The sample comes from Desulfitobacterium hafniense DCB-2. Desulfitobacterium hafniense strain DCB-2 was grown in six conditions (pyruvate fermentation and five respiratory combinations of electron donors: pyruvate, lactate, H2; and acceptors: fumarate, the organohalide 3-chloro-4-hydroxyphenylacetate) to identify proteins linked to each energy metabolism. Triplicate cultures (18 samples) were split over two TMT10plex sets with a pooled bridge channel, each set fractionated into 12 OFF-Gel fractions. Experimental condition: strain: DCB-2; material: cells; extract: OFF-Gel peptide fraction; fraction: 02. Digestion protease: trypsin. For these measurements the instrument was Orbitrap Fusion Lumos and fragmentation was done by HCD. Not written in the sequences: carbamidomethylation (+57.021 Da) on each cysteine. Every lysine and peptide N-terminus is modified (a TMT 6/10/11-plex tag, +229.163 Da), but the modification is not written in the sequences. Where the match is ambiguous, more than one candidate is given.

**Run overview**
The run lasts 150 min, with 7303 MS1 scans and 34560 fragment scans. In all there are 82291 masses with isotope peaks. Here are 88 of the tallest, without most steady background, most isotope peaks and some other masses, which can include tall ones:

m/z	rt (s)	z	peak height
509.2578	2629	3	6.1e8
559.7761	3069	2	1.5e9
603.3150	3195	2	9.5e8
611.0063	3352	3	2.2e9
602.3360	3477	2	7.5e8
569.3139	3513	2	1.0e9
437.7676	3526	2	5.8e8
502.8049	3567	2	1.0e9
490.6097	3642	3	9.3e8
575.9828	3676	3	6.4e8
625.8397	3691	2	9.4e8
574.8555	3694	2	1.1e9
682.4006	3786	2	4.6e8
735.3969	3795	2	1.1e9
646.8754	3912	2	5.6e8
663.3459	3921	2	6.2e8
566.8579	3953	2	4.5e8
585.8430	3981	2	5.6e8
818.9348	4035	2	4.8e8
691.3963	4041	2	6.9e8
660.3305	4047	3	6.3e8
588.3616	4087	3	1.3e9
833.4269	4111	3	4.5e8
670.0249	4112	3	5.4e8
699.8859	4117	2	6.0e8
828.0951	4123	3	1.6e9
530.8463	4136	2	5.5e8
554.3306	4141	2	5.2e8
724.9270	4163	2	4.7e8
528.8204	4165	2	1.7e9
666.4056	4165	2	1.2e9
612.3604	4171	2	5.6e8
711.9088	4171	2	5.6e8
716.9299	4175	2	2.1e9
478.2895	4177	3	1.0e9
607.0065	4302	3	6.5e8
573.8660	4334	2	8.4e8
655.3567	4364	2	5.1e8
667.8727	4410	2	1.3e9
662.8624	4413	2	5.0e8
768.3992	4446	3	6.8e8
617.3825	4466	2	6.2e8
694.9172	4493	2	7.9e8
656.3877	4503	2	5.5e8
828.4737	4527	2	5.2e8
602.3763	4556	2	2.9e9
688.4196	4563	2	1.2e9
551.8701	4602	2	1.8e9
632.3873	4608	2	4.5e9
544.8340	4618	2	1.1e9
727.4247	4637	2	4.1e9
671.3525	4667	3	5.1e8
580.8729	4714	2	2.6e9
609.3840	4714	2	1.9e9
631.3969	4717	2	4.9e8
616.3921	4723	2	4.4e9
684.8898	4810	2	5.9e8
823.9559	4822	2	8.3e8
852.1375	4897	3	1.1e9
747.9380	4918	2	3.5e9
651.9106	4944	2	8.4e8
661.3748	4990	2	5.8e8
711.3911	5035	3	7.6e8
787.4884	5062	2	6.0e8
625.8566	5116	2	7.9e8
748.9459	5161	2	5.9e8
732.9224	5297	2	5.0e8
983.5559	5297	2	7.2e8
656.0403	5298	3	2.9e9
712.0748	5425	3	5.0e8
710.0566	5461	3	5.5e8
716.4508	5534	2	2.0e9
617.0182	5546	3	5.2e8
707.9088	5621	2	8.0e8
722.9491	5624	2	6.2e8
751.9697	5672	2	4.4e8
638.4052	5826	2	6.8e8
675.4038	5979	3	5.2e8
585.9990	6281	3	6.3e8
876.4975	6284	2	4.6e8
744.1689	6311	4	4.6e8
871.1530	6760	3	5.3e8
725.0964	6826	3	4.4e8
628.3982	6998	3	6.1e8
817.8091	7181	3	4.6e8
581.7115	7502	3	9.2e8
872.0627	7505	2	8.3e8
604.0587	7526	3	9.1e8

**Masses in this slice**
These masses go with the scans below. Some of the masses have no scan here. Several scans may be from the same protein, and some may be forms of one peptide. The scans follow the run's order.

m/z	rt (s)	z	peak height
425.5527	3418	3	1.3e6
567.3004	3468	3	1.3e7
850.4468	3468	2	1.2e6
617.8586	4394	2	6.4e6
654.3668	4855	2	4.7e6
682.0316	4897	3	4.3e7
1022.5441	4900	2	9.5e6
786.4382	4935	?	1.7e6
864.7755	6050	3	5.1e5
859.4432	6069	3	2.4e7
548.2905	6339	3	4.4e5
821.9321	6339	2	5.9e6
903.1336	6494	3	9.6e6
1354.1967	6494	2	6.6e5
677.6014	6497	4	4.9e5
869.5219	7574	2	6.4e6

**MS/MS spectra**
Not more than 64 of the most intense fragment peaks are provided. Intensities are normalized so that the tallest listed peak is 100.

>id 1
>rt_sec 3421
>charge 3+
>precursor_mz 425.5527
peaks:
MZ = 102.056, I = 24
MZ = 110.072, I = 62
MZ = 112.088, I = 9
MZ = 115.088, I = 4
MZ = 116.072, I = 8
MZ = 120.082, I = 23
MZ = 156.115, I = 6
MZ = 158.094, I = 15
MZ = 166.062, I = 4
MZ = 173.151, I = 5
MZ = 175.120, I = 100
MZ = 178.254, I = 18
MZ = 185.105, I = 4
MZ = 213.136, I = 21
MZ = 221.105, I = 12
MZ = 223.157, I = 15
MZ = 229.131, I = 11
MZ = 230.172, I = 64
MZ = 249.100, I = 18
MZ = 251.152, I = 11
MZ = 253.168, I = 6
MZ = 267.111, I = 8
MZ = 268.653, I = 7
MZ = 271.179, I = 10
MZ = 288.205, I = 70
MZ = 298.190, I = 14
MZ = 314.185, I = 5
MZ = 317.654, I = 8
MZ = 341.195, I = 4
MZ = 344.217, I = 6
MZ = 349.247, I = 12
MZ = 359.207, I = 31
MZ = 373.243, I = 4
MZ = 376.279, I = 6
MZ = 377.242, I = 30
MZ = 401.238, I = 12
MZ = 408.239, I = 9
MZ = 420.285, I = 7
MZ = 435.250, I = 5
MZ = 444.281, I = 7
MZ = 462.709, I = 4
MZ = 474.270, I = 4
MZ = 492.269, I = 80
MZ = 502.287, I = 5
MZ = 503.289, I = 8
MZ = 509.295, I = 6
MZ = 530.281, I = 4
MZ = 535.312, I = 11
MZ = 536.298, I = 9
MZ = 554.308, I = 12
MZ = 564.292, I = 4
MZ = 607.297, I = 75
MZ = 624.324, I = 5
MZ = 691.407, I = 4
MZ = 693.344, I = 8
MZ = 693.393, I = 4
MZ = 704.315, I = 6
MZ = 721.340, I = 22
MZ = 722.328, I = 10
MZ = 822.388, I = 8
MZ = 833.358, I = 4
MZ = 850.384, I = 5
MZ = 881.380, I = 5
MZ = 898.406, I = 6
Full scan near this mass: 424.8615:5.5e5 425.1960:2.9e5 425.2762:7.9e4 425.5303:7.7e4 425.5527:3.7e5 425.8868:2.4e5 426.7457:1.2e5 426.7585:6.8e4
Proposed peptide: FDDNEHIR
Chance of being right: 99%
Could also be: n/a
Source protein: DNA-directed RNA polymerase subunit beta (rpoB, B8G1V8)
Ions assigned:
ion	m/z
imm(E)	102.056
imm(H)	110.072
imm(R-NH3)	112.088
imm(F)	120.082
y(1)-NH3	158.094
y(1)	175.120
y(3) 2+	213.136
internal HI-CO	223.157
cleaved tag	230.172
internal EH-H2O	249.100
internal HI	251.152
internal EH	267.111
y(4)-H2O 2+	268.653
y(2)-NH3	271.179
y(2)	288.205
a(1)	349.247
b(1)	377.242
y(3)-NH3	408.239
b(2)	492.269
y(4)-H2O	536.298
y(4)	554.308
b(3)	607.297
a(4)	693.344
b(4)-NH3	704.315
b(4)	721.340
a(5)	822.388
b(5)-NH3	833.358
b(5)	850.384
y(7)-NH3	881.380
y(7)	898.406

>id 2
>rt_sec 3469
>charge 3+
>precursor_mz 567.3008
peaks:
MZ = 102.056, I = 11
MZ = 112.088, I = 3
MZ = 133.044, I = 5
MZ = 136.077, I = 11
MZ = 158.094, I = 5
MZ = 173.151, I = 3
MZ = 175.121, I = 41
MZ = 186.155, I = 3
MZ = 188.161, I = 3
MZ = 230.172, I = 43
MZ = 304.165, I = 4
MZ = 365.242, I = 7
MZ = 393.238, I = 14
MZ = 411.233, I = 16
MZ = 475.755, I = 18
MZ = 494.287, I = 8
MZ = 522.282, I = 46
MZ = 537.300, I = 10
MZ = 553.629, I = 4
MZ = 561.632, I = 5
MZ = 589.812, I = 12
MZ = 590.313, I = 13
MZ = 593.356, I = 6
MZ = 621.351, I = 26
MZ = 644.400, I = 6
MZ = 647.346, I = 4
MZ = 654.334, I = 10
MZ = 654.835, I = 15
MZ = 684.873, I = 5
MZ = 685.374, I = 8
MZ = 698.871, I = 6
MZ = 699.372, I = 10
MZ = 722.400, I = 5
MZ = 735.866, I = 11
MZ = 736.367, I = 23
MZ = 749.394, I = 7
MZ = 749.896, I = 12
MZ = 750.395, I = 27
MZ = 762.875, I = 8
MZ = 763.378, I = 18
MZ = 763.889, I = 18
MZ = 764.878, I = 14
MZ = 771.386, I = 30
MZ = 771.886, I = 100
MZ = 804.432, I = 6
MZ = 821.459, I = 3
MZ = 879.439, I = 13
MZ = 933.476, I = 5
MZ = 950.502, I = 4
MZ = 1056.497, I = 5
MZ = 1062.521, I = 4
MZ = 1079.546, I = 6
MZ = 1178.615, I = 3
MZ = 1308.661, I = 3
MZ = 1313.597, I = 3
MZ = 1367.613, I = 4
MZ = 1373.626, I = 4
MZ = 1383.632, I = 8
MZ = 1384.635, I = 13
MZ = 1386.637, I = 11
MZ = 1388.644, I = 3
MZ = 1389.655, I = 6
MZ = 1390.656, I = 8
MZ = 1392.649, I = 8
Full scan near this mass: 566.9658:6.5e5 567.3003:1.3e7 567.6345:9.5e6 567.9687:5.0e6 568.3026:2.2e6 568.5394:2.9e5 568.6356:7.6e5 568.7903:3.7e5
Proposed peptide: YEVEECKER
Chance of being right: 99%
Could also be: n/a
Source protein: DNA-directed RNA polymerase subunit beta (rpoB, B8G1V8)
Ions assigned:
ion	m/z
imm(E)	102.056
imm(R-NH3)	112.088
imm(C(cam))	133.044
imm(Y)	136.077
y(1)-NH3	158.094
y(1)	175.121
cleaved tag	230.172
y(2)	304.165
a(1)	365.242
b(1)	393.238
y(4) 2+	411.233
y(5) 2+	475.755
a(2)	494.287
b(2)	522.282
precursor-NH3 3+	561.632
y(7) 2+	589.812
y(7) 2+ 13C	590.313
a(3)	593.356
b(3)	621.351
y(3)-NH3	644.400
internal ECK	647.346
y(8) 2+	654.334
y(8) 2+ 13C	654.835
b(7) 2+	698.871
b(7) 2+ 13C	699.372
a(4)	722.400
b(4)	750.395
y(4)-NH3	804.432
y(4)	821.459
b(5)	879.439
y(5)-NH3	933.476
y(5)	950.502
y(6)-NH3	1062.521
y(6)	1079.546
y(7)	1178.615

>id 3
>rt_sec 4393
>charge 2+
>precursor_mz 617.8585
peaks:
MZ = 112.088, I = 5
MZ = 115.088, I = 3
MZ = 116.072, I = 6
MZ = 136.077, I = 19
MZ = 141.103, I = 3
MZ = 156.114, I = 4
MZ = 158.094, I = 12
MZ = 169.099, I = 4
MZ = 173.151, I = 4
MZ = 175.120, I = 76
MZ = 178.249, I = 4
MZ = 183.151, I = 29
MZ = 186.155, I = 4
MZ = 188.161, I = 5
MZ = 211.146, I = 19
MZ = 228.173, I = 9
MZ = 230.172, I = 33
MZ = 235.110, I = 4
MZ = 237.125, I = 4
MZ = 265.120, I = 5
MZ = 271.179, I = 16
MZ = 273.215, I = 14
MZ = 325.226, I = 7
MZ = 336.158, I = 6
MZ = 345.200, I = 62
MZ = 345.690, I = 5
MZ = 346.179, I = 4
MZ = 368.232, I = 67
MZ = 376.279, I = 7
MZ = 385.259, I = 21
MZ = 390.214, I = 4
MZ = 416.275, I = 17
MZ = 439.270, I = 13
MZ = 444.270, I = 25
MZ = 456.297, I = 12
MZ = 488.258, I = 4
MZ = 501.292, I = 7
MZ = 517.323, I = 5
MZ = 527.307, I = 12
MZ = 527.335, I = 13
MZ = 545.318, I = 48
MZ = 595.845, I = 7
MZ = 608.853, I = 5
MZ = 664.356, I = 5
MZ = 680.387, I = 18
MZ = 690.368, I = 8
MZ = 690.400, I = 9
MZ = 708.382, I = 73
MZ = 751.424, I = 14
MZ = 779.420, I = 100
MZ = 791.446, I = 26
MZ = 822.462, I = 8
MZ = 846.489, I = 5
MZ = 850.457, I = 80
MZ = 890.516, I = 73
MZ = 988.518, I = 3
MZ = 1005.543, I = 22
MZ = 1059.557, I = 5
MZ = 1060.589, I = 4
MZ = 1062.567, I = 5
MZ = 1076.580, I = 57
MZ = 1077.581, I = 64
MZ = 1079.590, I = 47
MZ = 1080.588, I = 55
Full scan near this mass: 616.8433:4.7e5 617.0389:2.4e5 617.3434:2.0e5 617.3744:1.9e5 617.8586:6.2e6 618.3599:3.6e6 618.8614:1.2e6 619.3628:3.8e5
Proposed peptide: DVTYAAPLR
Chance of being right: 99%
Could also be: n/a
Source protein: DNA-directed RNA polymerase subunit beta (rpoB, B8G1V8)
Ions assigned:
ion	m/z
imm(R-NH3)	112.088
imm(Y)	136.077
internal AP-CO	141.103
y(1)-NH3	158.094
internal AP	169.099
y(1)	175.120
internal PL-CO	183.151
internal PL	211.146
cleaved tag	230.172
internal YA	235.110
internal TY-CO	237.125
internal TY	265.120
y(2)-NH3	271.179
internal TYA	336.158
b(1)	345.200
y(3)-NH3	368.232
y(3)	385.259
a(2)	416.275
y(4)-NH3	439.270
b(2)	444.270
y(4)	456.297
a(3)	517.323
b(3)-H2O	527.307
y(5)	527.335
b(3)	545.318
precursor-H2O 2+	608.853
a(4)	680.387
b(4)-H2O	690.368
y(6)	690.400
b(4)	708.382
a(5)	751.424
b(5)	779.420
y(7)	791.446
a(6)	822.462
b(6)	850.457
y(8)	890.516
b(8)	1060.589

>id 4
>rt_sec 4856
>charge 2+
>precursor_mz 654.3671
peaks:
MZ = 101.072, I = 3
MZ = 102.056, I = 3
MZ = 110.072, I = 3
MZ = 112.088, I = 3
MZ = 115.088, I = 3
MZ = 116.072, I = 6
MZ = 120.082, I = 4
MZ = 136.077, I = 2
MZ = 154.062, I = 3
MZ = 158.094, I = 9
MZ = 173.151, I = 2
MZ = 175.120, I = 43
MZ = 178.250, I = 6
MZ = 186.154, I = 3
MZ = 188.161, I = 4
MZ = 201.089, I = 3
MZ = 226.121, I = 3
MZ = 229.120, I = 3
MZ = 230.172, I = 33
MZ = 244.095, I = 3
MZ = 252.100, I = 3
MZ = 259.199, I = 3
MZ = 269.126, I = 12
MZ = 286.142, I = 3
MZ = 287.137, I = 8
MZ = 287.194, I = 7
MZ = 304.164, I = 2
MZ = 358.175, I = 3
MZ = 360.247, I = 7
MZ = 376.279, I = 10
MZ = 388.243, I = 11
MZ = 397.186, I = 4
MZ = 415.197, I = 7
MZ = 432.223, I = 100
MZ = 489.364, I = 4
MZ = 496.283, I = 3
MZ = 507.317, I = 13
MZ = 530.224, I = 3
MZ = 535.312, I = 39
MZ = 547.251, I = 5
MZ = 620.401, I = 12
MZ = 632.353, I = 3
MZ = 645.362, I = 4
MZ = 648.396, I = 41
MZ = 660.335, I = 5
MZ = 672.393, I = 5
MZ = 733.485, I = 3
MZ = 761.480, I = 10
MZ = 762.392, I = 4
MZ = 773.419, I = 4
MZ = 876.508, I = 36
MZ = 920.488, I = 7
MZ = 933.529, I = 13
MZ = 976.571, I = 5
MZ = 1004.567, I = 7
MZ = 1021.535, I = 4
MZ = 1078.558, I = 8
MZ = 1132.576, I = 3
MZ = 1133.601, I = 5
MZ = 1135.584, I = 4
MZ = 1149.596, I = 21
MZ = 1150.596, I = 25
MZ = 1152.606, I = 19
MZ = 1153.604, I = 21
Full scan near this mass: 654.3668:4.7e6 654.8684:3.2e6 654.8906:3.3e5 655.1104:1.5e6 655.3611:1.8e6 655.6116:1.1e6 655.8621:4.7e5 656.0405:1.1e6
Proposed peptide: GTFIIN[+0.9840]GAER
Chance of being right: 99%
Could also be: n/a
Source protein: DNA-directed RNA polymerase subunit beta (rpoB, B8G1V8)
Ions assigned:
ion	m/z
imm(E)	102.056
imm(R-NH3)	112.088
imm(F)	120.082
y(1)-NH3	158.094
y(1)	175.120
internal AE	201.089
internal IN[+0.9840]	229.120
cleaved tag	230.172
internal N[+0.9840]GA	244.095
a(1)	259.199
internal IN[+0.9840]G	286.142
y(2)-NH3	287.137
b(1)	287.194
y(2)	304.164
y(3)-NH3	358.175
a(2)	360.247
b(2)	388.243
y(4)-NH3	415.197
y(4)	432.223
a(3)	507.317
y(5)-NH3	530.224
b(3)	535.312
y(5)	547.251
a(4)	620.401
precursor-H2O 2+	645.362
b(4)	648.396
y(6)	660.335
a(5)	733.485
b(5)	761.480
y(7)	773.419
b(6)	876.508
y(8)	920.488
b(7)	933.529
a(8)	976.571
b(8)	1004.567
y(9)	1021.535
b(9)	1133.601

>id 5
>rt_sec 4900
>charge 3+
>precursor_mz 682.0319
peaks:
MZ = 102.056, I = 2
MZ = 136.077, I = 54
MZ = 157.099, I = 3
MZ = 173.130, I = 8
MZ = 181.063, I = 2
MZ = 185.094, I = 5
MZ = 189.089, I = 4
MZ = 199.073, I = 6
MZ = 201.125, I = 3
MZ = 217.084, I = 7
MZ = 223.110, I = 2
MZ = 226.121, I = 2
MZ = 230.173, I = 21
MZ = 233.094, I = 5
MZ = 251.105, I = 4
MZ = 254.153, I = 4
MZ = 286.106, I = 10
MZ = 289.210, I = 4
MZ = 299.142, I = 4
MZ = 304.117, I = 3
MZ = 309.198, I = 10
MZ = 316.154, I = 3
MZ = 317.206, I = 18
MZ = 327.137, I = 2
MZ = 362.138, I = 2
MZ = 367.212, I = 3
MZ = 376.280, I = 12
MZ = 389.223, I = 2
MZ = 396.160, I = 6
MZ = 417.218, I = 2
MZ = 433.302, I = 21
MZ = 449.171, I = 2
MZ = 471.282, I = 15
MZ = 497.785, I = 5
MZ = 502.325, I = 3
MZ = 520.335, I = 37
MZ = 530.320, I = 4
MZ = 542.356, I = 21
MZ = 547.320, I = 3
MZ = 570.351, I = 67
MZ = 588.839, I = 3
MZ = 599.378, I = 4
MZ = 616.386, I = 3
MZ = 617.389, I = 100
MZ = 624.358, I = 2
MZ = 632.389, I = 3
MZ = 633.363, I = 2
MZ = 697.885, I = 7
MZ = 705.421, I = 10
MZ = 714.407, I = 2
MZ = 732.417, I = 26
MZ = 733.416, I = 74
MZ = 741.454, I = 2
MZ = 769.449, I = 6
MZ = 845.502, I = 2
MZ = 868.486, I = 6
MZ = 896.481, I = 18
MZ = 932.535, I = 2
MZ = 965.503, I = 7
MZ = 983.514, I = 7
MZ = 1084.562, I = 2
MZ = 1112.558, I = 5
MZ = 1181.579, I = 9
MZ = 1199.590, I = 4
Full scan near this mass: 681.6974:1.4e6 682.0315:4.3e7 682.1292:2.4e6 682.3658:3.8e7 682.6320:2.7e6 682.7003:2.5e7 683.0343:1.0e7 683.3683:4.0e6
Proposed peptide: SPGVYYSESIDPSGK
Chance of being right: 99%
Could also be: n/a
Source protein: DNA-directed RNA polymerase subunit beta (rpoB, B8G1V8)
Ions assigned:
ion	m/z
imm(E)	102.056
imm(Y)	136.077
internal GV	157.099
internal SI-CO	173.130
internal PS	185.094
internal SE-CO	189.089
internal SE-H2O	199.073
internal SI	201.125
internal SE	217.084
internal YS-CO	223.110
cleaved tag	230.173
internal YS-H2O	233.094
internal YS	251.105
internal PGV	254.153
internal SES-H2O	286.106
a(1)	289.210
internal YY-CO	299.142
internal SES	304.117
y(4) 2+	309.198
internal SID	316.154
b(1)	317.206
internal YY	327.137
y(1)	376.280
internal PGVY	417.218
y(2)	433.302
b(3)	471.282
y(3)-H2O	502.325
y(3)	520.335
a(4)	542.356
b(4)	570.351
y(4)-H2O	599.378
y(4)	617.389
a(5)	705.421
y(5)-H2O	714.407
y(5)	732.417
b(5)	733.416
y(6)	845.502
a(6)	868.486
b(6)	896.481
y(7)	932.535
b(7)-H2O	965.503
b(7)	983.514
a(8)	1084.562
b(8)	1112.558
b(9)-H2O	1181.579
b(9)	1199.590

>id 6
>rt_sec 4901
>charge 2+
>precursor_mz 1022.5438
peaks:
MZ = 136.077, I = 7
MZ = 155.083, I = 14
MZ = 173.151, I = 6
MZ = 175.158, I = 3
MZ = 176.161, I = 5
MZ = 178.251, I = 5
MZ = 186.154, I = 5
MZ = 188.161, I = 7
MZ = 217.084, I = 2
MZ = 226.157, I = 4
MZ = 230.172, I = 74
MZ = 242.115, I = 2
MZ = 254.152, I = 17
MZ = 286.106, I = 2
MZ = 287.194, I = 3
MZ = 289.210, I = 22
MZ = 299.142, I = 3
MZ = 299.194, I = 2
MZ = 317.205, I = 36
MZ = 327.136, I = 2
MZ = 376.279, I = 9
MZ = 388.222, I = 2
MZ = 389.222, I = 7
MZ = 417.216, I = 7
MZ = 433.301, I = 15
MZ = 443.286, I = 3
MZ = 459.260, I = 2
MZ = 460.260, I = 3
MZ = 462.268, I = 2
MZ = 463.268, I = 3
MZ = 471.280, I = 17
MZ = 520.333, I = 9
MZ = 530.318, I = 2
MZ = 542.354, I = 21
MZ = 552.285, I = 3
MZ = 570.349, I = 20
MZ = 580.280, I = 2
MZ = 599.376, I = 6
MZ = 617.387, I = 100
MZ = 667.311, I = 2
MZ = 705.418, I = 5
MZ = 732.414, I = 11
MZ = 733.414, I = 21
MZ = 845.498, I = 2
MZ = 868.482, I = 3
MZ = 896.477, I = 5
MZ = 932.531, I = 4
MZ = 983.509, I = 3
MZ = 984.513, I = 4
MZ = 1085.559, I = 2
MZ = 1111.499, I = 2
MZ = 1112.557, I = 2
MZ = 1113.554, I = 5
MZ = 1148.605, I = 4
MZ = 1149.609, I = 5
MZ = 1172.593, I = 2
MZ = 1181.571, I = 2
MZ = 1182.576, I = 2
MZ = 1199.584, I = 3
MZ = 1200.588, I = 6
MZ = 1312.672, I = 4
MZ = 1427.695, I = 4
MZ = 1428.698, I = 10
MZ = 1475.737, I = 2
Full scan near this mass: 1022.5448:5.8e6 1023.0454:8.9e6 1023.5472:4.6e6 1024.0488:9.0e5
The same neutral mass as scan 5, in a different charge state and at about the same time. Shared peaks include scan 5's b(9), y(1), y(2), y(3), y(4), y(5), y(6) and y(7).
Proposed peptide: SPGVYYSESIDPSGK
Chance of being right: 99%
Could also be: n/a
Source protein: DNA-directed RNA polymerase subunit beta (rpoB, B8G1V8)
Ions assigned:
ion	m/z
imm(Y)	136.077
internal PG	155.083
internal SE	217.084
cleaved tag	230.172
internal PSG	242.115
internal PGV	254.152
a(1)	289.210
internal YY-CO	299.142
b(1)	317.205
internal YY	327.136
y(1)	376.279
internal PGVY	417.216
y(2)	433.301
a(3)	443.286
b(3)	471.280
y(3)	520.333
a(4)	542.354
b(4)	570.349
internal PGVYY	580.280
y(4)-H2O	599.376
y(4)	617.387
internal PGVYYS	667.311
a(5)	705.418
y(5)	732.414
b(5)	733.414
y(6)	845.498
a(6)	868.482
b(6)	896.477
y(7)	932.531
b(7)	983.509
b(8)	1112.557
y(9)	1148.605
y(9) 13C	1149.609
b(9)-H2O	1181.571
b(9)-H2O 13C	1182.576
b(9)	1199.584
b(10)	1312.672
b(11)	1427.695

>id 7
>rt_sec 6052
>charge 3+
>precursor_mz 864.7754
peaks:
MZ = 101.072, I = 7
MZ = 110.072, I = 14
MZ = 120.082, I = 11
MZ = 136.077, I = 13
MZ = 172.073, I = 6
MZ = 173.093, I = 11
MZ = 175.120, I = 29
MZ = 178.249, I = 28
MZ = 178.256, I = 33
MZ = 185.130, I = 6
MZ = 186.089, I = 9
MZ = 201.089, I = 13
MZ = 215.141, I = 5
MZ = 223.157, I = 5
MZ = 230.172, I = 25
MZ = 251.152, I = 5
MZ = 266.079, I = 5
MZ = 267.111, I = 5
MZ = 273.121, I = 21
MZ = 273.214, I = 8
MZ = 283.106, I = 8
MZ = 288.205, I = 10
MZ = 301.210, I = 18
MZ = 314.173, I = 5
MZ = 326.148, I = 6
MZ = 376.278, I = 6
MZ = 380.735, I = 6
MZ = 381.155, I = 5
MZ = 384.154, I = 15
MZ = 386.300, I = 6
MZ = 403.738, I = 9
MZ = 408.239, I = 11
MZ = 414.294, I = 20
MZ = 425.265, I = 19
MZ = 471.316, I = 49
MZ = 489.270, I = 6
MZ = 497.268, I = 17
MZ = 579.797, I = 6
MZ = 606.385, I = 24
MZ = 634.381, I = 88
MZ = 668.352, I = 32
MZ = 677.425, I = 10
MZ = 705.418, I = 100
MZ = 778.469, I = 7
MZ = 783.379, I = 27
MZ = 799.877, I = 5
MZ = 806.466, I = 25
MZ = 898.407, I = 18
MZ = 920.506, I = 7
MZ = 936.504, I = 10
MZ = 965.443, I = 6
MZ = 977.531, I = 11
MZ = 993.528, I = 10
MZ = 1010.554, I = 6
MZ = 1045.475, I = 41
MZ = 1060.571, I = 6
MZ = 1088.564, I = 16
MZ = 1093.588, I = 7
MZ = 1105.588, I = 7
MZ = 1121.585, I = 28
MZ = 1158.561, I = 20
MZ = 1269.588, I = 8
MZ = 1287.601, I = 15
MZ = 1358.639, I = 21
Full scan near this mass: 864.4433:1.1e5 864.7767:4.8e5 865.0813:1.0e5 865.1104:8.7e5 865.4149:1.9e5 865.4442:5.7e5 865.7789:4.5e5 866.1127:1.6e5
Proposed peptide: unidentified

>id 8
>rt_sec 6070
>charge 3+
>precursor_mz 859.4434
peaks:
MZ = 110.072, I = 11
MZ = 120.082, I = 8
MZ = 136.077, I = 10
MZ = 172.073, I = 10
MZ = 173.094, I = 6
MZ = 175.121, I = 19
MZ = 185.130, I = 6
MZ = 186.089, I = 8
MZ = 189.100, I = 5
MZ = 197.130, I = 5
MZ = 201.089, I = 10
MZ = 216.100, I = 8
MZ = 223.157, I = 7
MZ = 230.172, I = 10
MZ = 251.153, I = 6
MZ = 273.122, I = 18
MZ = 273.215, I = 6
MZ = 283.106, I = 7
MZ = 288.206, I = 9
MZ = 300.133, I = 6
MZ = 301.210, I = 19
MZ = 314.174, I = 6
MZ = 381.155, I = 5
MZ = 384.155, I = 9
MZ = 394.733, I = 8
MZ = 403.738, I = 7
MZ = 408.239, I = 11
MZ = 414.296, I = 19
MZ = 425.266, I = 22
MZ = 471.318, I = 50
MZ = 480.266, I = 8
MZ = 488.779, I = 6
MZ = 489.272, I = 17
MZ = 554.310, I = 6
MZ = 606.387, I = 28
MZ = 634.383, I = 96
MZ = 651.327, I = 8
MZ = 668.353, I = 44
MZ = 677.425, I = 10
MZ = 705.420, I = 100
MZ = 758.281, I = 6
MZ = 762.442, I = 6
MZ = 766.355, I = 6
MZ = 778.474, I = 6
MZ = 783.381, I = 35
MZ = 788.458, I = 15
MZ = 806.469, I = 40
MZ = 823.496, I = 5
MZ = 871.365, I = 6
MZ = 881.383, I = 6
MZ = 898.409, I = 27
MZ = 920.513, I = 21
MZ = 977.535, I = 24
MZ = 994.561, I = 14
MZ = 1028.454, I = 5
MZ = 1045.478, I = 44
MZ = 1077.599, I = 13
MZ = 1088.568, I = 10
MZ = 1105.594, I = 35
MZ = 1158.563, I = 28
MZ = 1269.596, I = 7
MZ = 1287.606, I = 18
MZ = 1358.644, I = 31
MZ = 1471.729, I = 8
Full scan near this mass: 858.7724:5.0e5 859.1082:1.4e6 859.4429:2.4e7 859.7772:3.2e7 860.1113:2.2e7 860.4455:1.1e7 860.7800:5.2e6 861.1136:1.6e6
Relative to scan 1, the neutral mass is about 1301.67 Da heavier. Shared peaks include that scan's y(1), y(2), y(4) and y(7).
Proposed peptide: ALGYATNGQIAELFDDNEHIR
Chance of being right: 99%
Could also be: n/a
Source protein: DNA-directed RNA polymerase subunit beta (rpoB, B8G1V8)
Ions assigned:
ion	m/z
imm(H)	110.072
imm(F)	120.082
imm(Y)	136.077
internal NG	172.073
internal AT	173.094
y(1)	175.121
internal IA	185.130
internal GQ	186.089
internal AE	201.089
internal TN	216.100
internal HI-CO	223.157
cleaved tag	230.172
internal HI	251.153
internal TNG	273.122
a(1)	273.215
y(2)	288.206
internal NGQ	300.133
b(1)	301.210
internal IAE	314.174
internal NEH	381.155
y(3)-NH3	408.239
b(2)	414.296
y(3)	425.266
b(3)	471.318
y(4)	554.310
a(4)	606.387
b(4)	634.383
y(5)-NH3	651.327
y(5)	668.353
a(5)	677.425
b(5)	705.420
y(6)-NH3	766.355
a(6)	778.474
y(6)	783.381
b(6)-H2O	788.458
b(6)	806.469
y(7)-NH3	881.383
y(7)	898.409
b(7)	920.513
b(8)	977.535
y(8)-NH3	1028.454
y(8)	1045.478
a(9)	1077.599
b(9)-NH3	1088.568
b(9)	1105.594
y(9)	1158.563
y(10)-H2O	1269.596
y(10)	1287.606
y(11)	1358.644
y(12)	1471.729

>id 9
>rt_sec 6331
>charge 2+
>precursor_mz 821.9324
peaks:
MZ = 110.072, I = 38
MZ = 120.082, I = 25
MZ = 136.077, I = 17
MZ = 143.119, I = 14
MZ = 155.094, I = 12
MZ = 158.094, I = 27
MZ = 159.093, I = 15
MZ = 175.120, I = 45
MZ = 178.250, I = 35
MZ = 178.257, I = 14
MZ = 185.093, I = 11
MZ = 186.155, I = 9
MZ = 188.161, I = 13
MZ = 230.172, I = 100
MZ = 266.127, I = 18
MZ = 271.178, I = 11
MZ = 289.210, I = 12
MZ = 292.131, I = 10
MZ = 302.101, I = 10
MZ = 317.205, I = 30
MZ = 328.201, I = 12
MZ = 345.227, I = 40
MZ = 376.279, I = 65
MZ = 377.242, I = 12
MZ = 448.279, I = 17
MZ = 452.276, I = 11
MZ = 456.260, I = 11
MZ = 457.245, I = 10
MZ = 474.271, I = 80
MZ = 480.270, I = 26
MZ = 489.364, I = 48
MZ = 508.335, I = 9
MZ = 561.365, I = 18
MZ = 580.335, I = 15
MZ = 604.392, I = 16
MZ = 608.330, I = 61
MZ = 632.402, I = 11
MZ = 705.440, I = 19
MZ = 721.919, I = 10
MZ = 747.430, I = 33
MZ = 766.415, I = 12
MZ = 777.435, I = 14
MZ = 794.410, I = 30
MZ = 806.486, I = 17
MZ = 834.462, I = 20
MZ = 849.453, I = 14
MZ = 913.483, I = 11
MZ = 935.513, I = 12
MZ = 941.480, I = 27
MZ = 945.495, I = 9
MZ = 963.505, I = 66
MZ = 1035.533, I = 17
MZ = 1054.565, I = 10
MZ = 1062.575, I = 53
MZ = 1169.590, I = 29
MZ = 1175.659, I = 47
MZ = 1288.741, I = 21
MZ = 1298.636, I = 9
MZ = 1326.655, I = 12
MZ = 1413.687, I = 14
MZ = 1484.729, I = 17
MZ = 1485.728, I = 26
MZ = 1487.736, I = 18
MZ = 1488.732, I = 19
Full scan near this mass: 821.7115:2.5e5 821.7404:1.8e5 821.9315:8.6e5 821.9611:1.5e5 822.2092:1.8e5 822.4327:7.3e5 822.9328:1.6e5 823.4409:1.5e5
Proposed peptide: SYQWFLDEGLR
Chance of being right: 99%
Could also be: n/a
Source protein: DNA-directed RNA polymerase subunit beta (rpoB, B8G1V8)
Ions assigned:
ion	m/z
imm(F)	120.082
imm(Y)	136.077
y(1)-NH3	158.094
imm(W)	159.093
y(1)	175.120
cleaved tag	230.172
y(2)-NH3	271.178
a(1)	289.210
internal DEG	302.101
b(1)	317.205
y(3)-NH3	328.201
y(3)	345.227
a(2)	452.276
y(4)-H2O	456.260
y(4)-NH3	457.245
y(4)	474.271
b(2)	480.270
a(3)	580.335
b(3)	608.330
a(4)	766.415
b(4)	794.410
y(7)	849.453
a(5)	913.483
b(5)	941.480
y(8)	1035.533
b(6)	1054.565
b(7)	1169.590
b(8)	1298.636
y(10)	1326.655

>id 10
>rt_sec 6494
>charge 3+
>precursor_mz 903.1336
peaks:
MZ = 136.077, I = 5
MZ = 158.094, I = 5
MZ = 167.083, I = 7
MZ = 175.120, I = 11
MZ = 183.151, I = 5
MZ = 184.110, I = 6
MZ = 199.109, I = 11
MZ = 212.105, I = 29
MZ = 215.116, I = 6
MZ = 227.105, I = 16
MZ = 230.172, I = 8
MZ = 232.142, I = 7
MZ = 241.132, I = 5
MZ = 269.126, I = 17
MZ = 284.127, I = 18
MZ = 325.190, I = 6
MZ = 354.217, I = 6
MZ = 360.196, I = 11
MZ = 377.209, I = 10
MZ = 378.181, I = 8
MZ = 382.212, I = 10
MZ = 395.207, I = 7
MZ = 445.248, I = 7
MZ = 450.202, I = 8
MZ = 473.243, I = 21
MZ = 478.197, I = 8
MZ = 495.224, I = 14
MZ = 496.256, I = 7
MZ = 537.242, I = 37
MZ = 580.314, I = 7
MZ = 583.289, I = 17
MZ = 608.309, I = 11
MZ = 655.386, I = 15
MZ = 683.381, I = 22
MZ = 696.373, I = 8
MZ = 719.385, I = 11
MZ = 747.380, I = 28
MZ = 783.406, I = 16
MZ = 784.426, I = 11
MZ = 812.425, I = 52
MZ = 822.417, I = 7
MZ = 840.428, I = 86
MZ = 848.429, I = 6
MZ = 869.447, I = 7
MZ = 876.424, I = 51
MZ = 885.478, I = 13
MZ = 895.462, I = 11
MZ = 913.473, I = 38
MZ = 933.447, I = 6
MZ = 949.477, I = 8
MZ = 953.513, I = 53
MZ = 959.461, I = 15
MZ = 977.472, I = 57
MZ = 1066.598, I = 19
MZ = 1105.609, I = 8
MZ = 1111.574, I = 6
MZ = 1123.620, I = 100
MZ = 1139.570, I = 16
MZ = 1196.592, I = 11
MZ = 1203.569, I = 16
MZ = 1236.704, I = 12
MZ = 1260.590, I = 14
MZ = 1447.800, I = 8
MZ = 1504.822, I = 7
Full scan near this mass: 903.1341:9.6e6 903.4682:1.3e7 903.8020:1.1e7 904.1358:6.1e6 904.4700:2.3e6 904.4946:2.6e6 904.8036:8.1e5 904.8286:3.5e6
Proposed peptide: M[+15.9949]CPIETPEGPNIGLIGSLSTYGR
Chance of being right: 99%
Could also be: n/a
Source protein: DNA-directed RNA polymerase subunit beta (rpoB, B8G1V8)
Ions assigned:
ion	m/z
imm(Y)	136.077
y(1)-NH3	158.094
y(1)	175.120
internal PN-CO	184.110
internal TP	199.109
internal PN	212.105
y(2)-NH3	215.116
internal PE	227.105
cleaved tag	230.172
y(2)	232.142
internal GPN	269.126
internal PEG	284.127
internal PNI	325.190
b(1)	377.209
y(3)-NH3	378.181
internal GPNI	382.212
y(3)	395.207
b(2)-CH4SO	473.243
internal PEGPN	495.224
y(4)	496.256
b(2)	537.242
y(5)	583.289
internal PEGPNI	608.309
b(4)-CH4SO	683.381
y(6)	696.373
a(4)	719.385
b(4)	747.380
y(7)	783.406
b(5)-CH4SO	812.425
y(8)-H2O	822.417
y(8)	840.428
a(5)	848.429
b(5)	876.424
b(6)-CH4SO	913.473
a(6)	949.477
y(9)	953.513
b(6)-H2O	959.461
b(6)	977.472
y(10)	1066.598
y(11)-H2O	1105.609
y(11)	1123.620
b(8)-CH4SO	1139.570
b(9)-CH4SO	1196.592
b(8)	1203.569
y(12)	1236.704
b(9)	1260.590
y(14)	1447.800
y(15)	1504.822

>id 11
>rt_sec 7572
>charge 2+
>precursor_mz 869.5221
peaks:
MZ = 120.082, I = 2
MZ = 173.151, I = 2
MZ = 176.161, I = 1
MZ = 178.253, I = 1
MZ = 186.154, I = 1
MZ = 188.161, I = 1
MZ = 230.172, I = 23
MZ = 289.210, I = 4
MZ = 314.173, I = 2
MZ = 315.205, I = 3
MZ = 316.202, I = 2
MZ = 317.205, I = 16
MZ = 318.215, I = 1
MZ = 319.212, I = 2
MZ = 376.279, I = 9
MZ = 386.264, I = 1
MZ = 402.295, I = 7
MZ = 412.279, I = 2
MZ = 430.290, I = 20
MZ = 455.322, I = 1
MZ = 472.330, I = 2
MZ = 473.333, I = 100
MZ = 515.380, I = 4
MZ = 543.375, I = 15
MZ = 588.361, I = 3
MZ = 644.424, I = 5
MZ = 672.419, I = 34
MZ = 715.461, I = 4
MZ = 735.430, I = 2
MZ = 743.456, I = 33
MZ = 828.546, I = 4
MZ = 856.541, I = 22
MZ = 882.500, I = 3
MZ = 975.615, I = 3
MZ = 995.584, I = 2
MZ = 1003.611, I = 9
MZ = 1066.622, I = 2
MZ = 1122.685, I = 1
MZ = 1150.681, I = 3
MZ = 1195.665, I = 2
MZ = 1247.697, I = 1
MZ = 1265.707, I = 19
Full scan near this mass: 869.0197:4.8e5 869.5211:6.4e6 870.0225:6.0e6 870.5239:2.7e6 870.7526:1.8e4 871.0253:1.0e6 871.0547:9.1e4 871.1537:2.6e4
Proposed peptide: SLLEALFFDPK
Chance of being right: 99%
Could also be: n/a
Source protein: DNA-directed RNA polymerase subunit beta (rpoB, B8G1V8)
Ions assigned:
ion	m/z
imm(F)	120.082
cleaved tag	230.172
a(1)	289.210
internal LEA	314.173
b(1)	317.205
y(1)	376.279
a(2)	402.295
b(2)-H2O	412.279
b(2)	430.290
y(2)-H2O	455.322
y(2)	473.333
a(3)	515.380
b(3)	543.375
y(3)	588.361
a(4)	644.424
b(4)	672.419
a(5)	715.461
y(4)	735.430
b(5)	743.456
a(6)	828.546
b(6)	856.541
y(5)	882.500
a(7)	975.615
y(6)	995.584
b(7)	1003.611
y(7)	1066.622
a(8)	1122.685
b(8)	1150.681
y(8)	1195.665
b(9)-H2O	1247.697
b(9)	1265.707

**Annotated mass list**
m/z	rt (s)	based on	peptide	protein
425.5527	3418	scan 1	FDDNEHIR	rpoB
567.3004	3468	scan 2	YEVEECKER	rpoB
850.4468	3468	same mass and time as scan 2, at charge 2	YEVEECKER	rpoB
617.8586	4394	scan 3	DVTYAAPLR	rpoB
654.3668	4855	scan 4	GTFIIN[+0.9840]GAER	rpoB
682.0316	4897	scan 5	SPGVYYSESIDPSGK	rpoB
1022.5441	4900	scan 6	SPGVYYSESIDPSGK	rpoB
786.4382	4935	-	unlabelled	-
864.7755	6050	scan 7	unlabelled	-
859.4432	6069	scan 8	ALGYATNGQIAELFDDNEHIR	rpoB
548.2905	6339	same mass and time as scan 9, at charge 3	SYQWFLDEGLR	rpoB
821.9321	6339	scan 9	SYQWFLDEGLR	rpoB
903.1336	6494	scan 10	M[+15.9949]CPIETPEGPNIGLIGSLSTYGR	rpoB
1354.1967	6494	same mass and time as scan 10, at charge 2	M[+15.9949]CPIETPEGPNIGLIGSLSTYGR	rpoB
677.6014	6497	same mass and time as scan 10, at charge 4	M[+15.9949]CPIETPEGPNIGLIGSLSTYGR	rpoB
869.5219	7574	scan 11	SLLEALFFDPK	rpoB

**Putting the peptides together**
- Scans 1, 2, 3, 4, 5, 6, 8, 9, 10 and 11: 9 peptides of DNA-directed RNA polymerase subunit beta (rpoB, B8G1V8). These scans cover residues 34-44, 74-91, 121-130, 139-153, 196-216, 251-261 and 426-448 of its 1115 residues.